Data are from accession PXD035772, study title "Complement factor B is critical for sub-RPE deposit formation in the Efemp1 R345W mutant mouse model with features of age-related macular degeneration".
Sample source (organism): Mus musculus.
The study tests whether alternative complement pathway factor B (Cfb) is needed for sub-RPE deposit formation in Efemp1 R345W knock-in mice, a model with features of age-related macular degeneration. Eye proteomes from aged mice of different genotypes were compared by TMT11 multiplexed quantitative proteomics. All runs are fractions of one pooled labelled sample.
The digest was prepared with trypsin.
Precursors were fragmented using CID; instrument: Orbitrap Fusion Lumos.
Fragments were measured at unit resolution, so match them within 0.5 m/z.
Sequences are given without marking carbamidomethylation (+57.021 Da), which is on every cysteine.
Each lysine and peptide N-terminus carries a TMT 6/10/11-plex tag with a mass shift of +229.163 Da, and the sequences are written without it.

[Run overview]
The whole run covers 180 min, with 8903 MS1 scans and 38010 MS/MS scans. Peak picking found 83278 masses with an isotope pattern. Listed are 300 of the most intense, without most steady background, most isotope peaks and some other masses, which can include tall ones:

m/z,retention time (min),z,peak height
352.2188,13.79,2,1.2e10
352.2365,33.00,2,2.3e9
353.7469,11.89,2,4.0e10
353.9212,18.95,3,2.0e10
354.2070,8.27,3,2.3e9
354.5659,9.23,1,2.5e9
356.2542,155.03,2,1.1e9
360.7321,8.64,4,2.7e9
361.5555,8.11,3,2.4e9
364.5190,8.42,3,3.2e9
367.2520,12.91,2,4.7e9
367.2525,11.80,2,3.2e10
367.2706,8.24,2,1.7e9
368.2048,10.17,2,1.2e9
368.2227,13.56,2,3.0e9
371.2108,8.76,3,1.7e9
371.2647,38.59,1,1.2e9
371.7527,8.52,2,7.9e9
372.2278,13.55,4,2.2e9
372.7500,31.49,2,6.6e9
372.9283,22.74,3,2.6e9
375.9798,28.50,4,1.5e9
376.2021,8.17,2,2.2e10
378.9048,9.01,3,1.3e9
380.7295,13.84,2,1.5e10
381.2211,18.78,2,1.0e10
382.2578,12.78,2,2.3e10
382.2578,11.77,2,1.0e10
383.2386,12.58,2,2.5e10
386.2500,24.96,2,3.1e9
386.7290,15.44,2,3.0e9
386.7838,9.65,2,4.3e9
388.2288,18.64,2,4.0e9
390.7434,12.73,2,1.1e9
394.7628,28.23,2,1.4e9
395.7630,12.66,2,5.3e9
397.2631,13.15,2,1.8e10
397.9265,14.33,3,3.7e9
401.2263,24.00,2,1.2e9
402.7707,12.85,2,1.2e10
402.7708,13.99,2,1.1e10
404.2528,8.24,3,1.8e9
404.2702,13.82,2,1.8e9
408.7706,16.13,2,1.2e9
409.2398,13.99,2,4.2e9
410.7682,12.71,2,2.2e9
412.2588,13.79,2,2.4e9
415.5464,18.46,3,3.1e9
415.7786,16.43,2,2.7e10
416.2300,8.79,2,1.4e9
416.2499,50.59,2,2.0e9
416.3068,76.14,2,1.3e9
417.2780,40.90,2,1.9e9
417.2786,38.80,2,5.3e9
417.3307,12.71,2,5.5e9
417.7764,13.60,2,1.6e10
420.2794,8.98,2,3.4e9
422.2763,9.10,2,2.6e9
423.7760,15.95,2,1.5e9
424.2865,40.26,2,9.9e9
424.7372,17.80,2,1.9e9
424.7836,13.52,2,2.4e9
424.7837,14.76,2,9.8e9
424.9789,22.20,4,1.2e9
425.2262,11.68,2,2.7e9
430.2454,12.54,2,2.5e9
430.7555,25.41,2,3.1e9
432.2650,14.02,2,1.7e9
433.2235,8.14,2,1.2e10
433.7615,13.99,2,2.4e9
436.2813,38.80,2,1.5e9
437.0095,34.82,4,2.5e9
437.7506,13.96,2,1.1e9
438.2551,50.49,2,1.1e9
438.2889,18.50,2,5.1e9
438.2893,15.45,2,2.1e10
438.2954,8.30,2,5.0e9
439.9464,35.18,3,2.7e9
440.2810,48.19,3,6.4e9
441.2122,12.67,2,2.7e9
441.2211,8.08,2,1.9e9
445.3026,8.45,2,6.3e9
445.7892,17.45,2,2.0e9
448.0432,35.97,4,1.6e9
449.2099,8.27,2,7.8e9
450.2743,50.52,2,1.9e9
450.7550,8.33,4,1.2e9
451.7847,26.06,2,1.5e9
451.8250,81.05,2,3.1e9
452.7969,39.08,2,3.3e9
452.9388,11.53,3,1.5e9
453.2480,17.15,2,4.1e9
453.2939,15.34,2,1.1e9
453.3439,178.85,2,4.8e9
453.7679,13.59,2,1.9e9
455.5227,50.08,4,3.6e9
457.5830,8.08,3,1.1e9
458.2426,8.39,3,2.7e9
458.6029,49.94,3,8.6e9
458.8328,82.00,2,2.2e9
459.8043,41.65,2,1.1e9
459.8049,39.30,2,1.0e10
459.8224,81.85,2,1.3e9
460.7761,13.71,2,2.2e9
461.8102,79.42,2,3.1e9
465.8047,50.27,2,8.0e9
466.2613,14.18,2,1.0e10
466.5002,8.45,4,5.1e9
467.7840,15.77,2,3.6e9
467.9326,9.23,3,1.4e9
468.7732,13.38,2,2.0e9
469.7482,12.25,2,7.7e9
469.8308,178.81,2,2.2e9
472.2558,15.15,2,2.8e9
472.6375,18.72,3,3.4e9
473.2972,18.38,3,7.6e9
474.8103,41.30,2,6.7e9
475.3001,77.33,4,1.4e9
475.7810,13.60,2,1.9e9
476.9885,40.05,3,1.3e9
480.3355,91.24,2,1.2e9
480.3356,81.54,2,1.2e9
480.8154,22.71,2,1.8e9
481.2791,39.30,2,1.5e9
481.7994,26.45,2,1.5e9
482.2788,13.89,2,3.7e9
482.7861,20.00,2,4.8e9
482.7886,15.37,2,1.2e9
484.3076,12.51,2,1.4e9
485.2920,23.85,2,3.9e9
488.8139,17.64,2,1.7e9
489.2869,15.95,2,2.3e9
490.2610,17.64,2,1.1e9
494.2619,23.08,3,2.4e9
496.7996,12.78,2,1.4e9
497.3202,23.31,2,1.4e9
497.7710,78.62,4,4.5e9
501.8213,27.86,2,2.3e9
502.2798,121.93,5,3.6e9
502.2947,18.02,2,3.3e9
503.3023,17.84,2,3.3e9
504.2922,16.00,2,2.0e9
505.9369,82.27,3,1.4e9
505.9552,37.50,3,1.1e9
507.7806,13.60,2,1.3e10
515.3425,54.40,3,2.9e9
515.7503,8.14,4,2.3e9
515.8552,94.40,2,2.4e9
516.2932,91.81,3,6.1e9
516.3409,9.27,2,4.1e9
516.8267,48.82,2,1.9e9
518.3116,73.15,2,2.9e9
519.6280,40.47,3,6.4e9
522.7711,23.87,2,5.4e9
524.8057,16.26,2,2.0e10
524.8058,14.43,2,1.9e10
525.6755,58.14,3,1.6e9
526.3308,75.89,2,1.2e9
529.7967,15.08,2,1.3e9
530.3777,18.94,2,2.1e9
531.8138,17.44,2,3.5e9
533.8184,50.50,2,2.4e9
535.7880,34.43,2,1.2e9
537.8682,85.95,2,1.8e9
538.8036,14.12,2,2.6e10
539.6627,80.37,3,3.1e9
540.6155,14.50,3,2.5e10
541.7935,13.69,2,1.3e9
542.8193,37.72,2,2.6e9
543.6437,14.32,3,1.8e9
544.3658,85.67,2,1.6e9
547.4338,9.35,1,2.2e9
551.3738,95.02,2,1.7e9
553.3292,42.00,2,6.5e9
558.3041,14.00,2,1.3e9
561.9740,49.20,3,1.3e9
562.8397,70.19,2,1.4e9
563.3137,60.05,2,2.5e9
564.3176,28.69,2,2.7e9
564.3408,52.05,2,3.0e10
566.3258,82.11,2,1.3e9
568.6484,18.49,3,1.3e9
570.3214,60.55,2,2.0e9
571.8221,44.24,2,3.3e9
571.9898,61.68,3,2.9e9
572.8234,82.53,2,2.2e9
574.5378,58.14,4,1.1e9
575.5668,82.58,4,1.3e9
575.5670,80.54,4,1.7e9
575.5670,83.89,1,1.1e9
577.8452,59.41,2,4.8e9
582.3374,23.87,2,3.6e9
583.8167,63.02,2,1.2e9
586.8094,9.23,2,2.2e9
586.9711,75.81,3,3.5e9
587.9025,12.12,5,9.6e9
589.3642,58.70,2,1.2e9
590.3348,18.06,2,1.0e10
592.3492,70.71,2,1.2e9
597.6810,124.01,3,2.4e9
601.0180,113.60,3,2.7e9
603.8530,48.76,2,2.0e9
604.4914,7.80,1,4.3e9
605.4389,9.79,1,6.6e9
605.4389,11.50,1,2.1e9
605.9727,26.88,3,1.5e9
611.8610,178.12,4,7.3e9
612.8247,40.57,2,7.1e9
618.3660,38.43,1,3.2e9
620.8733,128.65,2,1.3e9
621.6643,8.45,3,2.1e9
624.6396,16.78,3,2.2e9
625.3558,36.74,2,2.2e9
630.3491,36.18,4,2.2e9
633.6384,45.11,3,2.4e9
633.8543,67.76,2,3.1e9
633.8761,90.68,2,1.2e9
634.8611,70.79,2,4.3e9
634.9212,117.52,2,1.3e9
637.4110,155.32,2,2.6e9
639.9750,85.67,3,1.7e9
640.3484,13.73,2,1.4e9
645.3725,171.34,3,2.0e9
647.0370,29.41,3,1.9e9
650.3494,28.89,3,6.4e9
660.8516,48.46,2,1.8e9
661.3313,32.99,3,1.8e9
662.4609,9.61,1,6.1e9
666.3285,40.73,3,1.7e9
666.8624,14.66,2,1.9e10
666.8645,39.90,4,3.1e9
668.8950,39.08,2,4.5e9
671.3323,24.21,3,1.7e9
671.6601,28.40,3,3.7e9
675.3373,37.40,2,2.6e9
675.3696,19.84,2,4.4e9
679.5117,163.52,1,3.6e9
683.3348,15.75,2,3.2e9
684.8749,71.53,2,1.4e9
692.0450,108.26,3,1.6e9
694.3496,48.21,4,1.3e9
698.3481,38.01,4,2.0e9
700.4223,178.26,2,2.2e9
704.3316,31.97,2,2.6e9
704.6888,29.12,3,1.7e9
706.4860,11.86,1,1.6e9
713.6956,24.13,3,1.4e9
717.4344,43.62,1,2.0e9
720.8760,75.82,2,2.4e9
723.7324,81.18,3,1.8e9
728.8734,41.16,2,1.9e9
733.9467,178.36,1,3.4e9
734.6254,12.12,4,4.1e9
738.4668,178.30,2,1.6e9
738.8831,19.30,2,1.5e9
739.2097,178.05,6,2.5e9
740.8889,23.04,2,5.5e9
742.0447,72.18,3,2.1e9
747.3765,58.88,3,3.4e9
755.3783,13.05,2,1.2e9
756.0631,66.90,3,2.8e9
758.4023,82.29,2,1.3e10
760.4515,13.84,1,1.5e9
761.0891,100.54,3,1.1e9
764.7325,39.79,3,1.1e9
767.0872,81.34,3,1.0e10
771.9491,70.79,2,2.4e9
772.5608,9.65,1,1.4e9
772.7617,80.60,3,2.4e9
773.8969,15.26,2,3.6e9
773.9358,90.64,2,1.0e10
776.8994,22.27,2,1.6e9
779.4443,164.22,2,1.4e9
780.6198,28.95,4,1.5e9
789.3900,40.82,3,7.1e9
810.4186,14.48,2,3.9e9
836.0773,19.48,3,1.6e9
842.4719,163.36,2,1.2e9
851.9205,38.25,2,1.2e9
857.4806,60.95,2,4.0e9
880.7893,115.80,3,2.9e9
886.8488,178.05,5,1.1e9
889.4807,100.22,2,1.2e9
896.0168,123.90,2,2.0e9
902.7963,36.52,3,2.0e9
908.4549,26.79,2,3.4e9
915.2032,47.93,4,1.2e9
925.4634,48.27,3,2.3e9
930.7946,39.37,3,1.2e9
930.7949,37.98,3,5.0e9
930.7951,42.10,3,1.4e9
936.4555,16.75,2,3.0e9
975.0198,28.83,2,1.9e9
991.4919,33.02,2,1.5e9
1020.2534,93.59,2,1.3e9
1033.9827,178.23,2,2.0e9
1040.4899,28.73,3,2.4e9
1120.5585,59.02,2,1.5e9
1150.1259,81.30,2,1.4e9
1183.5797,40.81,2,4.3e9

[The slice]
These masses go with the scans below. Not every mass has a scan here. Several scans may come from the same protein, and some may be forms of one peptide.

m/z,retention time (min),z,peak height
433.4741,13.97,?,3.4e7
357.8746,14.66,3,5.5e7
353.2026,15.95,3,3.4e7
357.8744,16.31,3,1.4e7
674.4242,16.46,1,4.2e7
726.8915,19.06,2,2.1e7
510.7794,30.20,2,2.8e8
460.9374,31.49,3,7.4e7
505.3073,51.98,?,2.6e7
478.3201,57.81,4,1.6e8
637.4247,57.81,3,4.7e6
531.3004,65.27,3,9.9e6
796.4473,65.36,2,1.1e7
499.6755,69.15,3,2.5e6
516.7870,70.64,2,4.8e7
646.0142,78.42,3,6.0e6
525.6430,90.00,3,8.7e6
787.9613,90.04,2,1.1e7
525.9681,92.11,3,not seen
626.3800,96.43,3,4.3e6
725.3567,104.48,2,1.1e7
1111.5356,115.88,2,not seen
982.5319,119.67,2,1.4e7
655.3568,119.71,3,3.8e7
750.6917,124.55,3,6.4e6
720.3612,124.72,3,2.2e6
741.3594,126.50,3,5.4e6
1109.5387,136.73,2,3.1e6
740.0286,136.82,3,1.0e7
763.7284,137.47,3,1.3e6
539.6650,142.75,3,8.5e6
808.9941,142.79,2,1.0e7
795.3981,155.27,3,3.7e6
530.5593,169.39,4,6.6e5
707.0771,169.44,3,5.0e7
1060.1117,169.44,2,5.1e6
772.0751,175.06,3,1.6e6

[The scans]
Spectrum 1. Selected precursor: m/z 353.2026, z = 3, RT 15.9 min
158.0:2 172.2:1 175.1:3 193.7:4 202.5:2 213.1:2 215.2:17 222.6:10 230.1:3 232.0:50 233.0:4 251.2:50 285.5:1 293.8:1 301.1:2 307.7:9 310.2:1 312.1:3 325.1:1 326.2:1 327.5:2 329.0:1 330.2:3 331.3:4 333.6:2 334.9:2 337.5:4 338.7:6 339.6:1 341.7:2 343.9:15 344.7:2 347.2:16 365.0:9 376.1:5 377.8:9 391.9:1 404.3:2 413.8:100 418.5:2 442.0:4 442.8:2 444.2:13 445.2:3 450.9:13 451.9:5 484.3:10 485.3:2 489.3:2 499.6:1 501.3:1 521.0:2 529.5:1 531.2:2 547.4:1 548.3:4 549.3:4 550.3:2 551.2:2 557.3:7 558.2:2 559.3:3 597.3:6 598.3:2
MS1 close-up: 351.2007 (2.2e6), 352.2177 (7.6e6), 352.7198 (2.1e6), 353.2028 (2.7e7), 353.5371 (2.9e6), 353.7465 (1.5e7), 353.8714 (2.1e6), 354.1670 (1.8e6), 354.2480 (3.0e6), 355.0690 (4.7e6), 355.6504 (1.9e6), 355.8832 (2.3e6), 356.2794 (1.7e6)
Top candidate: RDLPDGR (near certain, 99%)
Annotated peaks: y1 at 175.1, y2-NH3 at 215.2, y4++ at 222.6, y2 at 232.0, b2++ at 251.2, b3++ at 307.7, y3 at 347.2, b5++ at 413.8, y4 at 444.2, y4 13C at 445.2, b2-NH3 at 484.3, b2-NH3 13C at 485.3, y5 at 557.3, y5 13C at 558.2

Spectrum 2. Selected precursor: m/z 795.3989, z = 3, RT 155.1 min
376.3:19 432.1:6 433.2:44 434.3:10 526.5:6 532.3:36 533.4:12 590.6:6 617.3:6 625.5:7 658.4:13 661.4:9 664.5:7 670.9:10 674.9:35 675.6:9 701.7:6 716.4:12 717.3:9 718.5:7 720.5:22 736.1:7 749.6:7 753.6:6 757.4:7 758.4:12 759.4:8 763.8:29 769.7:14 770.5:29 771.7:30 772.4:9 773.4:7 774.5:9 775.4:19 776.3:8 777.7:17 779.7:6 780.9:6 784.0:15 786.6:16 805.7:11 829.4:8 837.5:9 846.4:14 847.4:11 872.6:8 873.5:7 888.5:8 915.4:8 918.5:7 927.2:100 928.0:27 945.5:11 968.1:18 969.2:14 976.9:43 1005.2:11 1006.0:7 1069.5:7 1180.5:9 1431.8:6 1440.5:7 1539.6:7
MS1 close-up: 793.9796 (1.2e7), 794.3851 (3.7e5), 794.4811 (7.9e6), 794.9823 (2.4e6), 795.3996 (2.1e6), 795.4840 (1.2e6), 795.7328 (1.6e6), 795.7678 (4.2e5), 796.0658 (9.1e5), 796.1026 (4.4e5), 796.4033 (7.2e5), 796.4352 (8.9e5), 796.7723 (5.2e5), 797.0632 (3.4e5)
Top candidate: NSADVGDYECVVANEVGK (near certain, 99%)
Annotated peaks: y1 at 376.3, y2 at 433.2, y2 13C at 434.3, y3 at 532.3, y3 13C at 533.4, b4 at 617.3, y10-H2O++ at 658.4, y4 at 661.4, b10++ at 670.9, b5 at 716.4, b11++ at 720.5, y5-H2O at 757.4, y5-NH3 at 758.4, b12++ at 769.7, b6 at 773.4, y5 at 775.4, y5 13C at 776.3, b13++ at 805.7, y6-NH3 at 829.4, y6 at 846.4, b7 at 888.5, b15++ at 927.2, y7 at 945.5, b16++ at 976.9, b17++ at 1005.2, b9 at 1180.5

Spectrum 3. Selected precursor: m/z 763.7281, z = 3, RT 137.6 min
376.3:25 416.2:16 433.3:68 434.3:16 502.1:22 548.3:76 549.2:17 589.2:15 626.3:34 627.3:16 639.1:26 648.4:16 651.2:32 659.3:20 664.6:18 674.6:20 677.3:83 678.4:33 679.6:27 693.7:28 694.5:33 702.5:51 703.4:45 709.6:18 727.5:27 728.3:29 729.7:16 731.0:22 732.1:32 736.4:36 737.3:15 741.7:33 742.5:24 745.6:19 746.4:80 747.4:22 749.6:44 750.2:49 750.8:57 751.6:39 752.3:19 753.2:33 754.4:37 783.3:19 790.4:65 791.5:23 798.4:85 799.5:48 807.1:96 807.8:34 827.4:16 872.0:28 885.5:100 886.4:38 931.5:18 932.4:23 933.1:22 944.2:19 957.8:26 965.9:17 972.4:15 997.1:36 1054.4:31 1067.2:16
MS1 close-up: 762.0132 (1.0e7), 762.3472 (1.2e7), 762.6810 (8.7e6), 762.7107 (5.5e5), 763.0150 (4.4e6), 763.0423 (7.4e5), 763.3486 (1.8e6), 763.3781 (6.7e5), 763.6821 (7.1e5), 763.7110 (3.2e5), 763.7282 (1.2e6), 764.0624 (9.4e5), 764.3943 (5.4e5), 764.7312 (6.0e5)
Top candidate: GEPLTASPDCEIIEDGK (near certain, 99%)
Annotated peaks: y1 at 376.3, b2 at 416.2, y2 at 433.3, y2 13C at 434.3, y3 at 548.3, b4 at 626.3, b4 13C at 627.3, y4-H2O at 659.3, y4 at 677.3, y4 13C at 678.4, b5 at 727.5, y11++ at 746.4, b12++ at 750.8, y5 at 790.4, y5 13C at 791.5, b6 at 798.4, b6 13C at 799.5, b13++ at 807.1, b7 at 885.5, b7 13C at 886.4

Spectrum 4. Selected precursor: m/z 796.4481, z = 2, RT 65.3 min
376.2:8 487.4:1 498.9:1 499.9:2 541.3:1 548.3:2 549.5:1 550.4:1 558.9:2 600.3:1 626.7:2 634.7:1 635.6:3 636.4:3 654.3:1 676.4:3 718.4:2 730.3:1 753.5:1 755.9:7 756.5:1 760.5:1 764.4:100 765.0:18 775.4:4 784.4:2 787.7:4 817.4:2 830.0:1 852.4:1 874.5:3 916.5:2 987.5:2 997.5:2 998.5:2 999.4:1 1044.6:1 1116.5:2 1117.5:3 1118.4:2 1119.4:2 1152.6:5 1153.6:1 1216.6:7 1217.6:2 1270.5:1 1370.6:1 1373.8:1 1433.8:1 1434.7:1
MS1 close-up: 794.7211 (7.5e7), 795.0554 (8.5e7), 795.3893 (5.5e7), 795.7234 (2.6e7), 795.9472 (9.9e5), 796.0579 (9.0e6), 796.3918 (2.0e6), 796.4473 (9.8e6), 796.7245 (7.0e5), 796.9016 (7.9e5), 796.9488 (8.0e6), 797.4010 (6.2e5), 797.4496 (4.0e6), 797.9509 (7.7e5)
Top candidate: NNM(+15.99)IVVQGDK (near certain, 99%)
Annotated peaks: y1 at 376.2, y3 at 548.3, y4 at 676.4, b4 at 718.4, y5 at 775.4, b5 at 817.4, y6 at 874.5, b6 at 916.5, b7 at 1044.6, y8-H2O at 1116.5, b9 at 1216.6, b9 13C at 1217.6

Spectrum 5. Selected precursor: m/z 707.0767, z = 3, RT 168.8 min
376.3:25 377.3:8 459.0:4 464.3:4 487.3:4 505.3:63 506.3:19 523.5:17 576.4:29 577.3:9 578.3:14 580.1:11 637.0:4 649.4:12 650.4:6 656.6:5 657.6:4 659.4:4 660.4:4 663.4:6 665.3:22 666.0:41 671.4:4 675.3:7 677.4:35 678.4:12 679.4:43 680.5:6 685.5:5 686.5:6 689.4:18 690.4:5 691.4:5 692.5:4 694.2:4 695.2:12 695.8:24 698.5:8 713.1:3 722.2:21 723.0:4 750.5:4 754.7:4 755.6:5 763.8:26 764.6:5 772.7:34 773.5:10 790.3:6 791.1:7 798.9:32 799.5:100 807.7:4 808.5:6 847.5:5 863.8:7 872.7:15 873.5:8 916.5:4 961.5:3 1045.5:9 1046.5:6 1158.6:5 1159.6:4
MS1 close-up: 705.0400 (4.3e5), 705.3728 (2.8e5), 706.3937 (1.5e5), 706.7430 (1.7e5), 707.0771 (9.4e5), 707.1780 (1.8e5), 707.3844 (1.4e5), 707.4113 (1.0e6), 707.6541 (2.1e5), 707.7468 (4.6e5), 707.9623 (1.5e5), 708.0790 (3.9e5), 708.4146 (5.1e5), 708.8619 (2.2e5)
Top candidate: PGPPAGPLEINGLTAEK (near certain, 99%)
Annotated peaks: y1 at 376.3, y1 13C at 377.3, y2 at 505.3, y2 13C at 506.3, b9++ at 523.5, y3 at 576.4, y3 13C at 577.3, b4 at 578.3, b10++ at 580.1, b11++ at 637.0, b5 at 649.4, b5 13C at 650.4, b12++ at 665.3, y4 at 677.4, y4 13C at 678.4, y11-H2O++ at 698.5, b13++ at 722.2, b14++ at 772.7, b15-H2O++ at 798.9, y6 at 847.5, b16++ at 872.7, b8 at 916.5, y7 at 961.5, b9 at 1045.5, b9 13C at 1046.5, b10 at 1158.6, b10 13C at 1159.6

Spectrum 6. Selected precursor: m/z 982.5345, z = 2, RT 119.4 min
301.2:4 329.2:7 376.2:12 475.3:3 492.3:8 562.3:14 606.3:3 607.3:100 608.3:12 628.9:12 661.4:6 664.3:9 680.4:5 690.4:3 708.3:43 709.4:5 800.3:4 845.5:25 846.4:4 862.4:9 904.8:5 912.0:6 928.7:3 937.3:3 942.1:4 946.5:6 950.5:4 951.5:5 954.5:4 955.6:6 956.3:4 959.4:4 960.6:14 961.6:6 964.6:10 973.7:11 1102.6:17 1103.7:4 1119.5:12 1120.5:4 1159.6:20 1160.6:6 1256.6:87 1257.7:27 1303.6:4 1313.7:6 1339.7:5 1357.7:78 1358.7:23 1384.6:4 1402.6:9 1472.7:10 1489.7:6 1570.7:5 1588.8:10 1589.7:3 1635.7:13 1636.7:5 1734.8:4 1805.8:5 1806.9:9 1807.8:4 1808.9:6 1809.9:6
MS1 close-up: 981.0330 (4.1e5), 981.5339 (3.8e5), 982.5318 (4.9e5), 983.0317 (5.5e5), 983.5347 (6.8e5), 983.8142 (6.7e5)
Top candidate: VYDTPGPCPSVSVK (near certain, 99%)
Annotated peaks: a1 at 301.2, b1 at 329.2, y1 at 376.2, y2 at 475.3, b2 at 492.3, y3 at 562.3, b3 at 607.3, b3 13C at 608.3, y10++ at 628.9, y4 at 661.4, a4 at 680.4, b4-H2O at 690.4, b4 at 708.3, b4 13C at 709.4, y6 at 845.5, y6 13C at 846.4, b6 at 862.4, b7 at 959.4, parent-H2O++ at 973.7, y8 at 1102.6, y8 13C at 1103.7, b8 at 1119.5, b8 13C at 1120.5, y9 at 1159.6, y9 13C at 1160.6, y10 at 1256.6, y10 13C at 1257.7, b10 at 1303.6, y11-H2O at 1339.7, y11 at 1357.7, y11 13C at 1358.7, b11-H2O at 1384.6, b11 at 1402.6, y12 at 1472.7, b12 at 1489.7, b13-H2O at 1570.7, b13 at 1588.8, b13 13C at 1589.7, y13 at 1635.7, y13 13C at 1636.7

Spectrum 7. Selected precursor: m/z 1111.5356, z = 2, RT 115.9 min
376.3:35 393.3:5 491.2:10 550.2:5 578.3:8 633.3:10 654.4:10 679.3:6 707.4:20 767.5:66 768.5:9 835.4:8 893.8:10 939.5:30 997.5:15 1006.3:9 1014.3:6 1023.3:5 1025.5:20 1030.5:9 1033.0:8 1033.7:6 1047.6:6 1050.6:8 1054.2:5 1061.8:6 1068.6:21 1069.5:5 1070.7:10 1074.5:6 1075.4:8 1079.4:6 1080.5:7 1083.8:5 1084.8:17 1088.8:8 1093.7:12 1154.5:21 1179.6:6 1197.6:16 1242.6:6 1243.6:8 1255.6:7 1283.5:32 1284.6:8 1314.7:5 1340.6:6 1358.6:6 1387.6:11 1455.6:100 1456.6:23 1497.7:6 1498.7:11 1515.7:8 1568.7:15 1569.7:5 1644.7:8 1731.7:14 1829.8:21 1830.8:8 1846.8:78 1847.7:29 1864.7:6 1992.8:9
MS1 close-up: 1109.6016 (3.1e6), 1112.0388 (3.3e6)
Top candidate: YGQEQW(+3.99)EEGDLYDK (very likely, 90%)
Annotated peaks: y1 at 376.3, b1 at 393.3, y2 at 491.2, a3 at 550.2, b3 at 578.3, y3 at 654.4, a4 at 679.3, b4 at 707.4, y4 at 767.5, y4 13C at 768.5, b5 at 835.4, y6 at 939.5, a6 at 997.5, b6 at 1025.5, y7-H2O at 1050.6, y7 at 1068.6, y7 13C at 1069.5, b7 at 1154.5, y8-H2O at 1179.6, y8 at 1197.6, a8 at 1255.6, b8 at 1283.5, b8 13C at 1284.6, b9 at 1340.6, y9 at 1387.6, b10 at 1455.6, b10 13C at 1456.6, y10-H2O at 1497.7, y10-NH3 at 1498.7, y10 at 1515.7, b11 at 1568.7, b11 13C at 1569.7, y11 at 1644.7, b12 at 1731.7, y13 at 1829.8, y13 13C at 1830.8, b13 at 1846.8, b13 13C at 1847.7

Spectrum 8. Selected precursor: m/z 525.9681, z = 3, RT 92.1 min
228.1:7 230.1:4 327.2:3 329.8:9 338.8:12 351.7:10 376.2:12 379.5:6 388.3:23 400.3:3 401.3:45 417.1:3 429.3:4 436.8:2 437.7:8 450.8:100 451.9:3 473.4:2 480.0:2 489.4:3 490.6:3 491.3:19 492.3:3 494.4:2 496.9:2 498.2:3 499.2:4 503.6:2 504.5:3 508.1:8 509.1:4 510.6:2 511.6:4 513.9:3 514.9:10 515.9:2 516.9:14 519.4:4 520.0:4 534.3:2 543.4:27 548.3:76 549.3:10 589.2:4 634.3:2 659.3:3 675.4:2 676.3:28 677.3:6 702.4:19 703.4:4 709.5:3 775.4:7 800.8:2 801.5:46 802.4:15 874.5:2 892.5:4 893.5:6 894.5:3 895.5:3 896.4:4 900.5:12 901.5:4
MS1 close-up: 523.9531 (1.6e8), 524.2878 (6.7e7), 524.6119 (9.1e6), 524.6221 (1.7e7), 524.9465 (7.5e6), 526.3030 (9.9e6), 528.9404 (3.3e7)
Against scan 4, this peptide measures about 16.00 Da lighter. The peaks in common include that scan's y1, y3, y4, y5 and y6. Moved by the same mass: that scan's b4 to 702.4, b5 to 801.5, b6 to 900.5.
Top candidate: NNMIVVQGDK (near certain, 99%)
Annotated peaks: y4++ at 338.8, b4++ at 351.7, y1 at 376.2, y5++ at 388.3, b5++ at 401.3, y6++ at 437.7, b6++ at 450.8, y2 at 491.3, y2 13C at 492.3, y7++ at 494.4, b7++ at 514.9, b8++ at 543.4, y3 at 548.3, y3 13C at 549.3, y4-NH3 at 659.3, y4 at 676.3, y4 13C at 677.3, b4 at 702.4, b4 13C at 703.4, y5 at 775.4, b5 at 801.5, b5 13C at 802.4, y6 at 874.5, b6 at 900.5, b6 13C at 901.5

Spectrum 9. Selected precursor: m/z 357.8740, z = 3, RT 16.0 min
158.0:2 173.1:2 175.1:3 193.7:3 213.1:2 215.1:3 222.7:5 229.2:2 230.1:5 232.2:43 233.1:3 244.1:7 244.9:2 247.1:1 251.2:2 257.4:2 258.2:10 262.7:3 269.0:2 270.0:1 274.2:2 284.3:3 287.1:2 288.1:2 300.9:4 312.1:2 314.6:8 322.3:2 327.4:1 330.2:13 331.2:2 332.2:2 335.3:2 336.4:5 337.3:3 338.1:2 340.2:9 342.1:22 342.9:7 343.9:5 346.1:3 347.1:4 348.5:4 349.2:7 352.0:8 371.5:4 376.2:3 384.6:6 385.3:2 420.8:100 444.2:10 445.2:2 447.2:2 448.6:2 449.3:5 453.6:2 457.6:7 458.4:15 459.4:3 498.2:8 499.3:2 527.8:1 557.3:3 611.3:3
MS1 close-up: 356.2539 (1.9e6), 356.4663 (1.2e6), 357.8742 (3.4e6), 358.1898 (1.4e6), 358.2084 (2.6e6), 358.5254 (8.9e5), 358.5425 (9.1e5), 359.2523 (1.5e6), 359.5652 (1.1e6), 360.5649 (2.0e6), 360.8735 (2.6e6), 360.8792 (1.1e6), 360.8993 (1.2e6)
Top candidate: RELPDGR (very likely, 85%)
Annotated peaks: y1 at 175.1, y4++ at 222.7, y2 at 232.2, b2++ at 258.2, y3-NH3 at 330.2, y3 at 347.1, b5++ at 420.8, y4 at 444.2, y4 13C at 445.2, b2-NH3 at 498.2, b2-NH3 13C at 499.3, y5 at 557.3

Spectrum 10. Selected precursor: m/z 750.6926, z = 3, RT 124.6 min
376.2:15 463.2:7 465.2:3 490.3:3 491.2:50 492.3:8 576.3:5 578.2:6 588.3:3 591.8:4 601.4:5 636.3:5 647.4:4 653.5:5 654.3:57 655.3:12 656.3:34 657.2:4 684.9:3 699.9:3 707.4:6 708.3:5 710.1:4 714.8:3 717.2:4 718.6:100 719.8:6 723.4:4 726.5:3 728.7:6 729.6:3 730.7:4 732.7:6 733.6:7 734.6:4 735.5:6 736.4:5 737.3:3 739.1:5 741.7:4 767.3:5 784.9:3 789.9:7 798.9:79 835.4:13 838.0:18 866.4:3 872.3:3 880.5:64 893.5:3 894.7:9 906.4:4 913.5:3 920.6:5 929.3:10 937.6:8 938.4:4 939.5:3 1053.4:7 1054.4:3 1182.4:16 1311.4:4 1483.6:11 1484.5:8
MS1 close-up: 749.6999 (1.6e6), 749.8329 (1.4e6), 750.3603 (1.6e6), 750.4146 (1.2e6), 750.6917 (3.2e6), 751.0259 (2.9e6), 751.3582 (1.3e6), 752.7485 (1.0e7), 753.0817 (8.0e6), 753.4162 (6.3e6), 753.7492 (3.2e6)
Compared with scan 7, this peptide measures about 28.00 Da heavier. Recurring here: that scan's b3, b4, b5, y1, y2, y3 and y4. Moved by the same mass: that scan's b6 to 1053.4, b7 to 1182.4, b10 to 1483.6.
Top candidate: YGQEQW(+31.99)EEGDLYDK (very likely, 90%)
Annotated peaks: y1 at 376.2, y2 at 491.2, y2 13C at 492.3, b3 at 578.2, b7++ at 591.8, y3-H2O at 636.3, y3 at 654.3, y3 13C at 655.3, b8++ at 656.3, b9++ at 684.9, b4 at 707.4, y4 at 767.3, b11++ at 798.9, b5 at 835.4, b12++ at 880.5, y13++ at 929.3, b6 at 1053.4, b6 13C at 1054.4, b7 at 1182.4, b10 at 1483.6, b10 13C at 1484.5

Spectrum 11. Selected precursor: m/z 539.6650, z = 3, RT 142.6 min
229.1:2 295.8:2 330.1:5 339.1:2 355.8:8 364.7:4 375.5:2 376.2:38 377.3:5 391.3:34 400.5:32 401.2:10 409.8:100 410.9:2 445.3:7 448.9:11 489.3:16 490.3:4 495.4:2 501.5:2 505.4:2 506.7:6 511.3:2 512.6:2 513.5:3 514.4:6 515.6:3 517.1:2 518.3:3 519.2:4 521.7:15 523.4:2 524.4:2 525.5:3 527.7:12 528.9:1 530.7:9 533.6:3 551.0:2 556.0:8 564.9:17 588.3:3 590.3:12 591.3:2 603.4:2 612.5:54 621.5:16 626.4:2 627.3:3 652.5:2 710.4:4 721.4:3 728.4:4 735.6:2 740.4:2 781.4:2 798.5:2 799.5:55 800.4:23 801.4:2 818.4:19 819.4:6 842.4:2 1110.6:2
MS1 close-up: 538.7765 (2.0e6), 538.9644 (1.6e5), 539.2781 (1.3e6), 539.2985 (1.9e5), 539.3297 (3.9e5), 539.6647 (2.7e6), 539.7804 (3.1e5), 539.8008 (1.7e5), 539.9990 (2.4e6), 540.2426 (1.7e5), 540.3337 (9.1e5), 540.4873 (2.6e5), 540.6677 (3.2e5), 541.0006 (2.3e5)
Top candidate: ALVGGTAPMTIK (near certain, 99%)
Annotated peaks: b6-H2O++ at 355.8, b6++ at 364.7, y1 at 376.2, y1 13C at 377.3, b7-H2O++ at 391.3, b7++ at 400.5, y5++ at 409.8, y6++ at 445.3, b8++ at 448.9, y2 at 489.3, y2 13C at 490.3, b9++ at 514.4, y8++ at 524.4, b10-H2O++ at 556.0, b10++ at 564.9, y3 at 590.3, y3 13C at 591.3, b11-H2O++ at 612.5, b11++ at 621.5, b5 at 627.3, b6-H2O at 710.4, y4 at 721.4, b6 at 728.4, b7 at 799.5, y5 at 818.4, y5 13C at 819.4

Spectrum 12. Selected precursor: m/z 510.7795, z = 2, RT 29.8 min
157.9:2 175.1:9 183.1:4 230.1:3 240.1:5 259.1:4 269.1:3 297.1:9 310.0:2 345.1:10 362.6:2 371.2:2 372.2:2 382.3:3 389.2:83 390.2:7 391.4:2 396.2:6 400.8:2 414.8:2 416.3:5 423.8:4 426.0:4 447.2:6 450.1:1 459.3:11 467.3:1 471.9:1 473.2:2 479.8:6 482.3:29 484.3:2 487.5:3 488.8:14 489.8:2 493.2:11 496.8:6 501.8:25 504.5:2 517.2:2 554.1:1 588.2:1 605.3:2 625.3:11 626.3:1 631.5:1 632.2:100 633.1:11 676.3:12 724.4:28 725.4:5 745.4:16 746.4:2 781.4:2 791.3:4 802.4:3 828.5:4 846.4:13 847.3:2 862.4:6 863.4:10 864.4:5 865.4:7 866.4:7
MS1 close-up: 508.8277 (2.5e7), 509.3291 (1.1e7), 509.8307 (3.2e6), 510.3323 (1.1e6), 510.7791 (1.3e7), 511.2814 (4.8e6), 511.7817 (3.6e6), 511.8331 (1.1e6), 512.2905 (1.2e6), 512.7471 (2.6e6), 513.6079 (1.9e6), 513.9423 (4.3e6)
Top candidate: DATDLTR (near certain, 99%)
Annotated peaks: y1-NH3 at 157.9, y1 at 175.1, y2-NH3 at 259.1, b1 at 345.1, y3-H2O at 371.2, y3-NH3 at 372.2, y3 at 389.2, y3 13C at 390.2, parent-H2O++ at 501.8, b4 at 632.2, b4 13C at 633.1, y6 at 676.3, b5 at 745.4, b5 13C at 746.4, b6-H2O at 828.5, b6 at 846.4, b6 13C at 847.3

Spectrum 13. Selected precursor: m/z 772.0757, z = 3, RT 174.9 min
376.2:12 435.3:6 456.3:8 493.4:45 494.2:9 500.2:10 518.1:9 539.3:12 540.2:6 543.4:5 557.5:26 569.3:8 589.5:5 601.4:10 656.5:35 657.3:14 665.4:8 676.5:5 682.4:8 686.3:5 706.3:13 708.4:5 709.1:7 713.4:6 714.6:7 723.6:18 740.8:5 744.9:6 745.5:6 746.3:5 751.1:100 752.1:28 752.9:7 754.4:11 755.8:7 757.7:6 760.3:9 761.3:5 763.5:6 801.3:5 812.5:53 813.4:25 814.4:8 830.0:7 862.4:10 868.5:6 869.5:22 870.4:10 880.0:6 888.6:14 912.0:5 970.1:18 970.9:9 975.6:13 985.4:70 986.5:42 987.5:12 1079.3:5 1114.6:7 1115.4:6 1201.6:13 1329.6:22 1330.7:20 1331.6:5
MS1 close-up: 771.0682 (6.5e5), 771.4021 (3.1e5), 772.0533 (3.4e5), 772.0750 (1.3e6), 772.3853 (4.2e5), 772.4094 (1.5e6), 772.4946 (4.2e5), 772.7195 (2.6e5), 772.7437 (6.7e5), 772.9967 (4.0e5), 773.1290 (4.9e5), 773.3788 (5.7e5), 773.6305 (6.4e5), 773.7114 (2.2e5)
Top candidate: AVNAAGVGPFSEPSDFYK (near certain, 99%)
Annotated peaks: y1 at 376.2, y6++ at 493.4, y2 at 539.3, b10++ at 557.5, b5 or b12-H2O++ at 656.5, b12++ at 665.4, y3 at 686.3, b6 at 713.4, y10++ at 723.6, b7 at 812.5, b7 13C at 813.4, y13++ at 830.0, b8 at 869.5, b16++ or y5 at 888.6, b17++ at 970.1, y6 at 985.4, y6 13C at 986.5, y7 at 1114.6, y8 at 1201.6, b12 at 1329.6, b12 13C at 1330.7

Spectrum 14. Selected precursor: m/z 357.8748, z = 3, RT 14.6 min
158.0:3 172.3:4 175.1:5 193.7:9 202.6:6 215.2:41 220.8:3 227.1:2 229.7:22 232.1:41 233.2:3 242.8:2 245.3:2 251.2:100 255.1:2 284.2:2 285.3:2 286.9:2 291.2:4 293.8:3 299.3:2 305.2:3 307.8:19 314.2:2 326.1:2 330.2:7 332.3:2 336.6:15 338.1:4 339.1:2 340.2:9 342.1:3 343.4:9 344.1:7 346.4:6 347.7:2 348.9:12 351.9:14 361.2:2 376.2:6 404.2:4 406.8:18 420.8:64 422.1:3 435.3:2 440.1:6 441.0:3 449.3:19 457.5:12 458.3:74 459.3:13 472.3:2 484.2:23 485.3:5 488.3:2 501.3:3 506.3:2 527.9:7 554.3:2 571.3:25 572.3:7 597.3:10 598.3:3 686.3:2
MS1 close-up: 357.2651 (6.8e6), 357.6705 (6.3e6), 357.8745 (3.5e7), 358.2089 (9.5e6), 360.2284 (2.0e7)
Top candidate: RDLPEGR (near certain, 99%)
Annotated peaks: y1 at 175.1, b1++ at 193.7, y4++ at 229.7, y2 at 232.1, b2++ at 251.2, b3++ at 307.8, parent-H2O+++ at 351.9, y3 at 361.2, b5++ at 420.8, b6++ at 449.3, y4 at 458.3, y4 13C at 459.3, b2-NH3 at 484.2, b2-NH3 13C at 485.3, b2 at 501.3, y5 at 571.3, y5 13C at 572.3, b3-NH3 at 597.3, b3-NH3 13C at 598.3, y6 at 686.3

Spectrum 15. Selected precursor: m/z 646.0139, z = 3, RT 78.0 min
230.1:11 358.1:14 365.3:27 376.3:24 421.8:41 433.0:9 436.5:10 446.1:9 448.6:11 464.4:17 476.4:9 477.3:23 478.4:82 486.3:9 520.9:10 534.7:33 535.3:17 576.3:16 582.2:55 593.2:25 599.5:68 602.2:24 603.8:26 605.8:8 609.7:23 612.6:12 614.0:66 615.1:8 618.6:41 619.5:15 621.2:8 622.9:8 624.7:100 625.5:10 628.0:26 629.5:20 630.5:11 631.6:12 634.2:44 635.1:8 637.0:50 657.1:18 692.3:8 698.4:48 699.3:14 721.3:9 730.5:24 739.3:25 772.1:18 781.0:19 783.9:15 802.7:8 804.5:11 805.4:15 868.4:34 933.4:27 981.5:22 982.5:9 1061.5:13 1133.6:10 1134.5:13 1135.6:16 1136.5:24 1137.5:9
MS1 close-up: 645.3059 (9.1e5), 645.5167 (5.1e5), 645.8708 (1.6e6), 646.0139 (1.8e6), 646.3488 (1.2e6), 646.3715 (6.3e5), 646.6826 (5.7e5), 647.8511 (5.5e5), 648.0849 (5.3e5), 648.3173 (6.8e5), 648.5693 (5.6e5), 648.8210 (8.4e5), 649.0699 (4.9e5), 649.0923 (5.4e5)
Top candidate: QSHM(+15.99)LLIEDM(+15.99)TK (near certain, 99%)
Annotated peaks: b1 at 358.1, b4++ at 365.3, y1 at 376.3, b5++ at 421.8, y2 at 477.3, b6++ at 478.4, b7++ at 534.7, b3 at 582.2, b8++ at 599.5, b9++ at 657.1, y4-H2O or b10-H2O++ at 721.3, b10++ at 730.5, y4 at 739.3, b11++ or y11-H2O++ at 781.0, y5 at 868.4, y6 at 981.5, y6 13C at 982.5

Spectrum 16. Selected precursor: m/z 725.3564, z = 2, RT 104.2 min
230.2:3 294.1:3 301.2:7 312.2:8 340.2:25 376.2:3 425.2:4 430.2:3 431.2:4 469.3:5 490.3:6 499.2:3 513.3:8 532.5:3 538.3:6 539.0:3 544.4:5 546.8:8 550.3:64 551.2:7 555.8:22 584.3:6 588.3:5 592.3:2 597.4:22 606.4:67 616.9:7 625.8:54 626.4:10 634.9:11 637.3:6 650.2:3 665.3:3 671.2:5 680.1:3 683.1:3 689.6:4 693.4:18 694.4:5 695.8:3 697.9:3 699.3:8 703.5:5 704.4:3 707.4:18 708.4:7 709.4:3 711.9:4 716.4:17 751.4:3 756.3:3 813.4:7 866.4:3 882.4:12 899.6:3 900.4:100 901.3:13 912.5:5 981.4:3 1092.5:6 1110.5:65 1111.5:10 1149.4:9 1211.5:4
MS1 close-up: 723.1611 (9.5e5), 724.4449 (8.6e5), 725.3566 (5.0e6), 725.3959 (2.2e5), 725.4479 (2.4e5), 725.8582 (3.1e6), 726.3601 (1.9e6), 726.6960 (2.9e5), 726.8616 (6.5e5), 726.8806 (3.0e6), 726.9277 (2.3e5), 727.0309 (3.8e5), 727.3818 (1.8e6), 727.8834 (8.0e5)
Top candidate: APADDGGSPITGY (near certain, 99%)
Annotated peaks: b1 at 301.2, y3 at 340.2, b3 at 469.3, y5 at 550.3, y5 13C at 551.2, b4 at 584.3, y6 at 637.3, b5 at 699.3, parent-H2O++ at 716.4, y8 at 751.4, b6 at 756.3, b7 at 813.4, y9 at 866.4, b8-H2O at 882.4, b8 at 900.4, b8 13C at 901.3, y10 at 981.4, b10-H2O at 1092.5, b10 at 1110.5, b10 13C at 1111.5, y12 at 1149.4, b11 at 1211.5

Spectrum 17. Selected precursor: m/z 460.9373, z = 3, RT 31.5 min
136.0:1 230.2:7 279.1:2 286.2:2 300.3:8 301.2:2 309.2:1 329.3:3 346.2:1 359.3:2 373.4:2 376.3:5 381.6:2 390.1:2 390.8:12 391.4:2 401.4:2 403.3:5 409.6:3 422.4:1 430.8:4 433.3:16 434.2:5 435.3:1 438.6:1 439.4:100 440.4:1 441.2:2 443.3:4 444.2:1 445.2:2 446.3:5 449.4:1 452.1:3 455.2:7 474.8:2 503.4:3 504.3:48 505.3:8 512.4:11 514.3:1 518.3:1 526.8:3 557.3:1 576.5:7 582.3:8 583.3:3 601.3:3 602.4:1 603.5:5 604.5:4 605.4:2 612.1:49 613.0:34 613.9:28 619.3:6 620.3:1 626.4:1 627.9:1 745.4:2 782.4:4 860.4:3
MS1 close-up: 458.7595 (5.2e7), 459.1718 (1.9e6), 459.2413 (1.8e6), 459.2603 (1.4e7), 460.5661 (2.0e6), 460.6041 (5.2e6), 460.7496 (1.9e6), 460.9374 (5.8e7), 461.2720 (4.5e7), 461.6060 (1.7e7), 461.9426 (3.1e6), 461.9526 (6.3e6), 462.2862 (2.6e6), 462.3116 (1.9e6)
Top candidate: VNRYDAGK (near certain, 99%)
Annotated peaks: b3++ at 300.3, b1 at 329.3, y1 at 376.3, y2 at 433.3, y2 13C at 434.2, b5++ at 439.4, b2 at 443.3, b2 13C at 444.2, b6++ at 474.8, b7++ at 503.4, y3 at 504.3, y3 13C at 505.3, y7++ at 526.8, b3-NH3 at 582.3, b3-NH3 13C at 583.3, y4-H2O at 601.3, y4-H2O 13C at 602.4, y4 at 619.3, y4 13C at 620.3, y5 at 782.4, b5-NH3 at 860.4

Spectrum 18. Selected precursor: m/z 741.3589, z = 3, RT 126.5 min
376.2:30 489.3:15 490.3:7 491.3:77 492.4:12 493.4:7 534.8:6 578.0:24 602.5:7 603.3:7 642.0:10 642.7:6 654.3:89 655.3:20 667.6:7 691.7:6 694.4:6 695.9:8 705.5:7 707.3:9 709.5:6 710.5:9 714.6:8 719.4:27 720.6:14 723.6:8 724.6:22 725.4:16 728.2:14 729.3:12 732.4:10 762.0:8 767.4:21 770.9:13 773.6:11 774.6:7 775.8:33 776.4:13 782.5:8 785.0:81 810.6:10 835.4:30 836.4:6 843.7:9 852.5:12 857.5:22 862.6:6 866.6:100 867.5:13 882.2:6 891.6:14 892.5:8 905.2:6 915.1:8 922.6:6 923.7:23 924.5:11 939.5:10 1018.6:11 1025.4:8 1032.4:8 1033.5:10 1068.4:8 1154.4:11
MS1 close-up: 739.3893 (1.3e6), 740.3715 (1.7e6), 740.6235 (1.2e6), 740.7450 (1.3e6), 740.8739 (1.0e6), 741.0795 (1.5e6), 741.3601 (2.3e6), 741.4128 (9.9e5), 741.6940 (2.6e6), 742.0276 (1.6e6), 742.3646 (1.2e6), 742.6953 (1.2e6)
The same neutral mass as scan 7, in a different charge state, but 11 min later. The peaks in common include that scan's b6, b7, y1, y2, y3, y4, y6 and y7.
Top candidate: YGQEQW(+3.99)EEGDLYDK (very likely, 90%)
Annotated peaks: y1 at 376.2, y2 at 491.3, y2 13C at 492.4, y7++ at 534.8, b7++ at 578.0, y3 at 654.3, y3 13C at 655.3, y9++ at 694.4, b4 at 707.3, b10-H2O++ at 719.4, b10++ at 728.2, y4 at 767.4, b11-H2O++ at 775.8, b11++ at 785.0, b5 at 835.4, b5 13C at 836.4, b12-H2O++ at 857.5, b12++ at 866.6, y6 at 939.5, b6 at 1025.4, y7 at 1068.4, b7 at 1154.4

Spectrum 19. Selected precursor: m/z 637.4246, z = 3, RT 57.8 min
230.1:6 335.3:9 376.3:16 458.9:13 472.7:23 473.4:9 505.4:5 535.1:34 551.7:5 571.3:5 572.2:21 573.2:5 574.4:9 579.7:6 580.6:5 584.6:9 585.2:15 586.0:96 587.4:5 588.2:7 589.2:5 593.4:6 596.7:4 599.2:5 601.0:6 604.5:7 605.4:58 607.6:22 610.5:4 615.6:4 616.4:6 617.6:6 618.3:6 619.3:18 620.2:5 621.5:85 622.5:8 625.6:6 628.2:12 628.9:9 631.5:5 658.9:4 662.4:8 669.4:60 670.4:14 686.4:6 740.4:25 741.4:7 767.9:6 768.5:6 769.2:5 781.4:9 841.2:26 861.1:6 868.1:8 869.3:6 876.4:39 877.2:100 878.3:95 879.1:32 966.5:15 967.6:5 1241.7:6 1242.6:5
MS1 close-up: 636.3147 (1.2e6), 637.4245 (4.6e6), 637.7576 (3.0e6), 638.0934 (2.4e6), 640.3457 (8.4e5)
Top candidate: KKPEAPPVK (near certain, 99%)
Annotated peaks: y4++ at 335.3, y1 at 376.3, b2++ at 472.7, b4++ at 586.0, b1 at 587.4, b5++ at 621.5, y8++ at 662.4, y4 at 669.4, y4 13C at 670.4, y5 at 740.4, y5 13C at 741.4, b8++ at 767.9, y7 at 966.5, y7 13C at 967.6, b5 at 1241.7, b5 13C at 1242.6

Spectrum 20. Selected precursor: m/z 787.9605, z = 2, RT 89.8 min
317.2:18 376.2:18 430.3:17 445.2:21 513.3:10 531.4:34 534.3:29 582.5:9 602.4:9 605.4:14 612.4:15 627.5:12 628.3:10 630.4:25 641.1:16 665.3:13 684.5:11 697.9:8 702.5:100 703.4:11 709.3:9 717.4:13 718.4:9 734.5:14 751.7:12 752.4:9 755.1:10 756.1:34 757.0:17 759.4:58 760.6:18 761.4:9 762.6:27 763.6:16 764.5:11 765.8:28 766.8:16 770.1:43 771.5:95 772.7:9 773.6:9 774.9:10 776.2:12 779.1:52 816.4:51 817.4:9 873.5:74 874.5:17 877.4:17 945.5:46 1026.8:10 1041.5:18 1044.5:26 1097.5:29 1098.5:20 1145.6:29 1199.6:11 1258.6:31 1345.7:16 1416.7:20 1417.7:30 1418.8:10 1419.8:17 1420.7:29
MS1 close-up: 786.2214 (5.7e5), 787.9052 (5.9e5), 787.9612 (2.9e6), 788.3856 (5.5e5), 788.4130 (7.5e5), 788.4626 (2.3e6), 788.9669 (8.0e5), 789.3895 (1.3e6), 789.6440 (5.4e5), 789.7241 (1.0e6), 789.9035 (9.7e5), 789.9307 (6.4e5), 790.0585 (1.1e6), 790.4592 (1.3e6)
Top candidate: SLTVENPAGTK (near certain, 99%)
Annotated peaks: b1 at 317.2, y1 at 376.2, b2 at 430.3, b3-H2O at 513.3, b3 at 531.4, y3 at 534.3, a4 at 602.4, y4 at 605.4, b4-H2O at 612.4, b4 at 630.4, y5 at 702.5, y5 13C at 703.4, b5 at 759.4, b5 13C at 760.6, parent-H2O++ at 779.1, y6 at 816.4, y6 13C at 817.4, b6 at 873.5, b6 13C at 874.5, y7 at 945.5, b8 at 1041.5, y8 at 1044.5, y9 at 1145.6, b10 at 1199.6, y10 at 1258.6

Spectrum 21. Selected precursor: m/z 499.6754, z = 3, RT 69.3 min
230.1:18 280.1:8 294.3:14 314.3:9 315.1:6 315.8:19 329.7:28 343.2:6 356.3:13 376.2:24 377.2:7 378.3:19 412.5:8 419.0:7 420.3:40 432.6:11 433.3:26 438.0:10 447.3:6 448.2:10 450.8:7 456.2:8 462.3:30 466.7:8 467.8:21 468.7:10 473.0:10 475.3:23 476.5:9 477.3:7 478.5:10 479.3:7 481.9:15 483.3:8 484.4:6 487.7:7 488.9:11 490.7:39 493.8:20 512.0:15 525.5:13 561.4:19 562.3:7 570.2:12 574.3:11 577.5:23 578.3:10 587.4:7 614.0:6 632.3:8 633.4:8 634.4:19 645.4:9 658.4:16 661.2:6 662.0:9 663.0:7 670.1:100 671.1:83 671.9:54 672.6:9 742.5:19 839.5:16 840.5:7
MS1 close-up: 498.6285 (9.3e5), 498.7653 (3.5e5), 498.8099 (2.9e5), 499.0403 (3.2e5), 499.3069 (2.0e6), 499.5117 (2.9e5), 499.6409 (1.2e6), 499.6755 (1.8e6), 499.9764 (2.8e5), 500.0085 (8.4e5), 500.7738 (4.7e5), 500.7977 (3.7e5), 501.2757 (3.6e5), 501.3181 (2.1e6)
Top candidate: KAPPAVVK (near certain, 99%)
Annotated peaks: b1++ at 294.3, b2++ at 329.7, y1 at 376.2, y1 13C at 377.2, b3++ at 378.3, y6++ at 420.3, b5++ at 462.3, y2 at 475.3, y2 13C at 476.5, parent-H2O+++ at 493.8, b6++ at 512.0, b7++ at 561.4, y3 at 574.3, b1 at 587.4, y4 at 645.4, b2 at 658.4, y5 at 742.5, y6 at 839.5, y6 13C at 840.5

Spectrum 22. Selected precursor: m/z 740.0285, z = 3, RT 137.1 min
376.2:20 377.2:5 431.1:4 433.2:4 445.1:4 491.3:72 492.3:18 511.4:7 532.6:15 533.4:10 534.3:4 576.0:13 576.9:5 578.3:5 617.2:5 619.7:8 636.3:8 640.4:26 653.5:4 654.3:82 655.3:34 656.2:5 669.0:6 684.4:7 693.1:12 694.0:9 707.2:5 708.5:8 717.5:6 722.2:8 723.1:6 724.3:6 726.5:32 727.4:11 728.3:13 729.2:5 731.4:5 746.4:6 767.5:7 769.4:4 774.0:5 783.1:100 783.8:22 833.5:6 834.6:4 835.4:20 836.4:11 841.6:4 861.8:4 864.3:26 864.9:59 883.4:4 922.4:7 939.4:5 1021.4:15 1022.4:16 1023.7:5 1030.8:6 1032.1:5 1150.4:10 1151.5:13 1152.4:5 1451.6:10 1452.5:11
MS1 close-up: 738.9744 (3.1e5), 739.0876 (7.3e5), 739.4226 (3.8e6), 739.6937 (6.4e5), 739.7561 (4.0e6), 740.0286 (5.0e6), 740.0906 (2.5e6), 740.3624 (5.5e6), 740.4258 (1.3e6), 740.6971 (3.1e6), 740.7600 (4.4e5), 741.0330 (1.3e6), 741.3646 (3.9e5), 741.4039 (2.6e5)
Compared with scan 18, the neutral mass is about 3.99 Da lighter. Recurring here: that scan's b4, b5, y1, y2, y3, y4 and y6. Moved by the same mass, divided by the ion's charge: that scan's b6 to 1021.4, b7 to 1150.4, b7++ to 576.0, b10++ to 726.5, b11++ to 783.1.
Top candidate: YGQEQWEEGDLYDK (near certain, 99%)
Annotated peaks: y1 at 376.2, y1 13C at 377.2, y2 at 491.3, y2 13C at 492.3, b7++ at 576.0, b3 at 578.3, y3-H2O at 636.3, b8++ at 640.4, y3 at 654.3, y3 13C at 655.3, b4 at 707.2, b10-H2O++ at 717.5, b10++ at 726.5, y4 at 767.5, b11-H2O++ at 774.0, b11++ at 783.1, b5 at 835.4, b5 13C at 836.4, b12++ or y5-H2O at 864.3, y6 at 939.4, b6 at 1021.4, b7 at 1150.4, b10 at 1451.6

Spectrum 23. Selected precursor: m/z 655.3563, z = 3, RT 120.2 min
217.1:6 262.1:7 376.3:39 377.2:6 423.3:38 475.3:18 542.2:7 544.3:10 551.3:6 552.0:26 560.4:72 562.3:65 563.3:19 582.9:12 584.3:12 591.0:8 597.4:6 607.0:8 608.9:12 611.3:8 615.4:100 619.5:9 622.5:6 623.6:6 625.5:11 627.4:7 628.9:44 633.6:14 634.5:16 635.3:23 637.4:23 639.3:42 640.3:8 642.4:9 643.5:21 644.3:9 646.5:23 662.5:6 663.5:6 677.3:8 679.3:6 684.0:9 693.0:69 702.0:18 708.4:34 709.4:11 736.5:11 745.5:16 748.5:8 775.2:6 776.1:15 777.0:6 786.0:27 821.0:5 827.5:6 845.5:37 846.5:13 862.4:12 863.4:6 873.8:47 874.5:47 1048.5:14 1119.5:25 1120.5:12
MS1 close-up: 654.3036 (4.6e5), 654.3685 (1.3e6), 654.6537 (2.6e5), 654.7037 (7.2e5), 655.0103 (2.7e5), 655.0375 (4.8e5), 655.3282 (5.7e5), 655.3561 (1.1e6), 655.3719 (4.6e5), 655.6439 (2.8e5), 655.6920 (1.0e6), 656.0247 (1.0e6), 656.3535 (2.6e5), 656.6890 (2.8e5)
The same neutral mass as scan 6, at another charge. The peaks in common include that scan's b4, b6, b8, y1, y2, y3, y6 and y10++.
Top candidate: VYDTPGPCPSVSVK (near certain, 99%)
Annotated peaks: y1 at 376.3, y1 13C at 377.2, y6++ at 423.3, y2 at 475.3, y3-H2O at 544.3, b8-H2O++ at 551.3, y8++ at 552.0, b8++ at 560.4, y3 at 562.3, y3 13C at 563.3, b9++ at 608.9, y10++ at 628.9, y4-H2O or b10-H2O++ at 643.5, y11++ at 679.3, b11-H2O++ at 693.0, b11++ at 702.0, b4 at 708.4, b4 13C at 709.4, b12-H2O++ at 736.5, b12++ at 745.5, y5 at 748.5, b13-H2O++ at 786.0, y6-H2O at 827.5, y6 at 845.5, y6 13C at 846.5, b6 at 862.4, b6 13C at 863.4, b8 at 1119.5, b8 13C at 1120.5

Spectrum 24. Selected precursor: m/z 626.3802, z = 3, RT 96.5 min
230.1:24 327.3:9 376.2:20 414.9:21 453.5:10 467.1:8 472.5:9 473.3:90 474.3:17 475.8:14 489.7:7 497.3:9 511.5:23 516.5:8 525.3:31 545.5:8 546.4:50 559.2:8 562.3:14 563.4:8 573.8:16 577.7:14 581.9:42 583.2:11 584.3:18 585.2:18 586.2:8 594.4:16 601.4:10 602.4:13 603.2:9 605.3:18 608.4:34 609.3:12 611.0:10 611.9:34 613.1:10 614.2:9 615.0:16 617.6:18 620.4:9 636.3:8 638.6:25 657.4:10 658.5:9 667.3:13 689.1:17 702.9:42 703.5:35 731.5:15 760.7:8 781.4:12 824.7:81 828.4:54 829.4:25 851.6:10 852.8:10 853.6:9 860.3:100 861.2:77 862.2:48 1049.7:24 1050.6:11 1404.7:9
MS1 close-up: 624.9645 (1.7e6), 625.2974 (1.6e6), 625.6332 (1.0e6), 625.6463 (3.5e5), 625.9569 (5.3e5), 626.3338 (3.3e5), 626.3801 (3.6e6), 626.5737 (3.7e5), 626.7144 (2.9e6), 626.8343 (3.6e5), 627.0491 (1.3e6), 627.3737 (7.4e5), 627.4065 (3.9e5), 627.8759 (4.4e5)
Top candidate: PAVRPVTVPEEPK (near certain, 99%)
Annotated peaks: b1 or b4++ at 327.3, y1 at 376.2, y5++ at 414.9, y2 at 473.3, y2 13C at 474.3, b7++ at 475.8, b3 at 497.3, b8-H2O++ at 516.5, b8++ at 525.3, b9++ at 573.8, y3-H2O at 584.3, y3-NH3 at 585.2, y3-NH3 13C at 586.2, y3 at 602.4, parent-H2O+++ at 620.4, b4-NH3 at 636.3, b10++ at 638.6, b11++ at 702.9, y4 at 731.5, y5 at 828.4, y5 13C at 829.4, b8 at 1049.7, b8 13C at 1050.6, b11 at 1404.7

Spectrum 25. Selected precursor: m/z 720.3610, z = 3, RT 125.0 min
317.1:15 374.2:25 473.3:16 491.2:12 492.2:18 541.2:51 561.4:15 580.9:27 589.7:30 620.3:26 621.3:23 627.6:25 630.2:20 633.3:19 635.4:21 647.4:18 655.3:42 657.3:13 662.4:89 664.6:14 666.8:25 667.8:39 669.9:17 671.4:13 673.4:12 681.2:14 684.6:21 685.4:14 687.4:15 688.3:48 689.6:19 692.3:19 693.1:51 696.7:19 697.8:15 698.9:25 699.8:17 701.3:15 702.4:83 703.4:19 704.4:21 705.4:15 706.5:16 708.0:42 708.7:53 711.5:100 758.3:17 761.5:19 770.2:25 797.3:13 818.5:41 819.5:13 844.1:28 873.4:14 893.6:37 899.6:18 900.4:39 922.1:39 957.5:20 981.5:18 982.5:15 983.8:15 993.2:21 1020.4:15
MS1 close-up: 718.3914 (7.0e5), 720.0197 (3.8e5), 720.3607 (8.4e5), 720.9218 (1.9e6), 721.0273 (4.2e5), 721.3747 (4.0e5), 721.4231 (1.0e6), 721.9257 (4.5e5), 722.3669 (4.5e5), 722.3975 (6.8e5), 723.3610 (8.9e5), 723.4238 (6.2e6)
Top candidate: DATLQDM(+15.99)GTYVVM(+15.99)VGAAR (near certain, 99%)
Annotated peaks: y3 at 317.1, y4 at 374.2, y5 at 473.3, y9++ at 491.2, b9++ at 589.7, y6 at 620.3, b10-H2O++ at 662.4, b10++ at 671.4, y13++ or y7-H2O at 701.3, b5 at 758.3, y8 at 818.5, y8 13C at 819.5, b13++ at 844.1, b6 at 873.4, b14++ at 893.6, b15++ at 922.1, b16++ at 957.5, y9 at 981.5, b17++ at 993.2, b7 at 1020.4

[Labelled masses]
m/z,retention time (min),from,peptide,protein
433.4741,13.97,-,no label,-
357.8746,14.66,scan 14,RDLPEGR,Ttn
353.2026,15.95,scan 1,RDLPDGR,Ttn
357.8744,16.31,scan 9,RELPDGR,Ttn
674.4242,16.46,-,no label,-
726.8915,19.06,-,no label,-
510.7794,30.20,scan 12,DATDLTR,Ttn
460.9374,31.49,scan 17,VNRYDAGK,Ttn
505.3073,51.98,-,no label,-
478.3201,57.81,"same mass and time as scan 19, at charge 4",KKPEAPPVK,Ttn
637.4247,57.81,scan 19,KKPEAPPVK,Ttn
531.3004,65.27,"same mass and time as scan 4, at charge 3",NNM(+15.99)IVVQGDK,Ttn
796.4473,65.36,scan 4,NNM(+15.99)IVVQGDK,Ttn
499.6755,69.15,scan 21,KAPPAVVK,Ttn
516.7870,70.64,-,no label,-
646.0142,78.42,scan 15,QSHM(+15.99)LLIEDM(+15.99)TK,Ttn
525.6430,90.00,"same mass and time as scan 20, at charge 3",SLTVENPAGTK,Ttn
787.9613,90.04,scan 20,SLTVENPAGTK,Ttn
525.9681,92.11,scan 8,NNMIVVQGDK,Ttn
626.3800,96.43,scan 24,PAVRPVTVPEEPK,Ttn
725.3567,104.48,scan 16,APADDGGSPITGY,Ttn
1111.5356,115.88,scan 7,YGQEQW(+3.99)EEGDLYDK,Ttn
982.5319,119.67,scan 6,VYDTPGPCPSVSVK,Ttn
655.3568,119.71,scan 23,VYDTPGPCPSVSVK,Ttn
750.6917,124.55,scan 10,YGQEQW(+31.99)EEGDLYDK,Ttn
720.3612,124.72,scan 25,DATLQDM(+15.99)GTYVVM(+15.99)VGAAR,Ttn
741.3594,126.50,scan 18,YGQEQW(+3.99)EEGDLYDK,Ttn
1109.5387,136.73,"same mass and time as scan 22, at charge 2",YGQEQWEEGDLYDK,Ttn
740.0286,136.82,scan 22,YGQEQWEEGDLYDK,Ttn
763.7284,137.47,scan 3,GEPLTASPDCEIIEDGK,Ttn
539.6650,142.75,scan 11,ALVGGTAPMTIK,Ttn
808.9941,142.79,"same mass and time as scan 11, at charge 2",ALVGGTAPMTIK,Ttn
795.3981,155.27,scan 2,NSADVGDYECVVANEVGK,Ttn
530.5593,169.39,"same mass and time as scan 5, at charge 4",PGPPAGPLEINGLTAEK,Ttn
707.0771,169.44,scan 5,PGPPAGPLEINGLTAEK,Ttn
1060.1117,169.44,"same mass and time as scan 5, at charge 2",PGPPAGPLEINGLTAEK,Ttn
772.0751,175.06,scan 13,AVNAAGVGPFSEPSDFYK,Ttn

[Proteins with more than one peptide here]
- Scans 1, 2, 3, 4, 5, 6, 7, 8, 9, 10, 11, 12, 13, 14, 15, 16, 17, 18, 19, 20, 21, 22, 23, 24 and 25: 20 peptides of Titin (Ttn, A2ASS6). These scans cover residues 1690-1703, 2414-2425, 4782-4799, 5677-5688, 11696-11708, 11806-11814, 12368-12375, 13576-13592, 14401-14418, 14736-14745, 19077-19087, 20029-20035, 21299-21311, 25349-25355, 27513-27519, 27672-27688, 28596-28602, 28931-28948, 31296-31303 and 31323-31336 of its 35213 residues.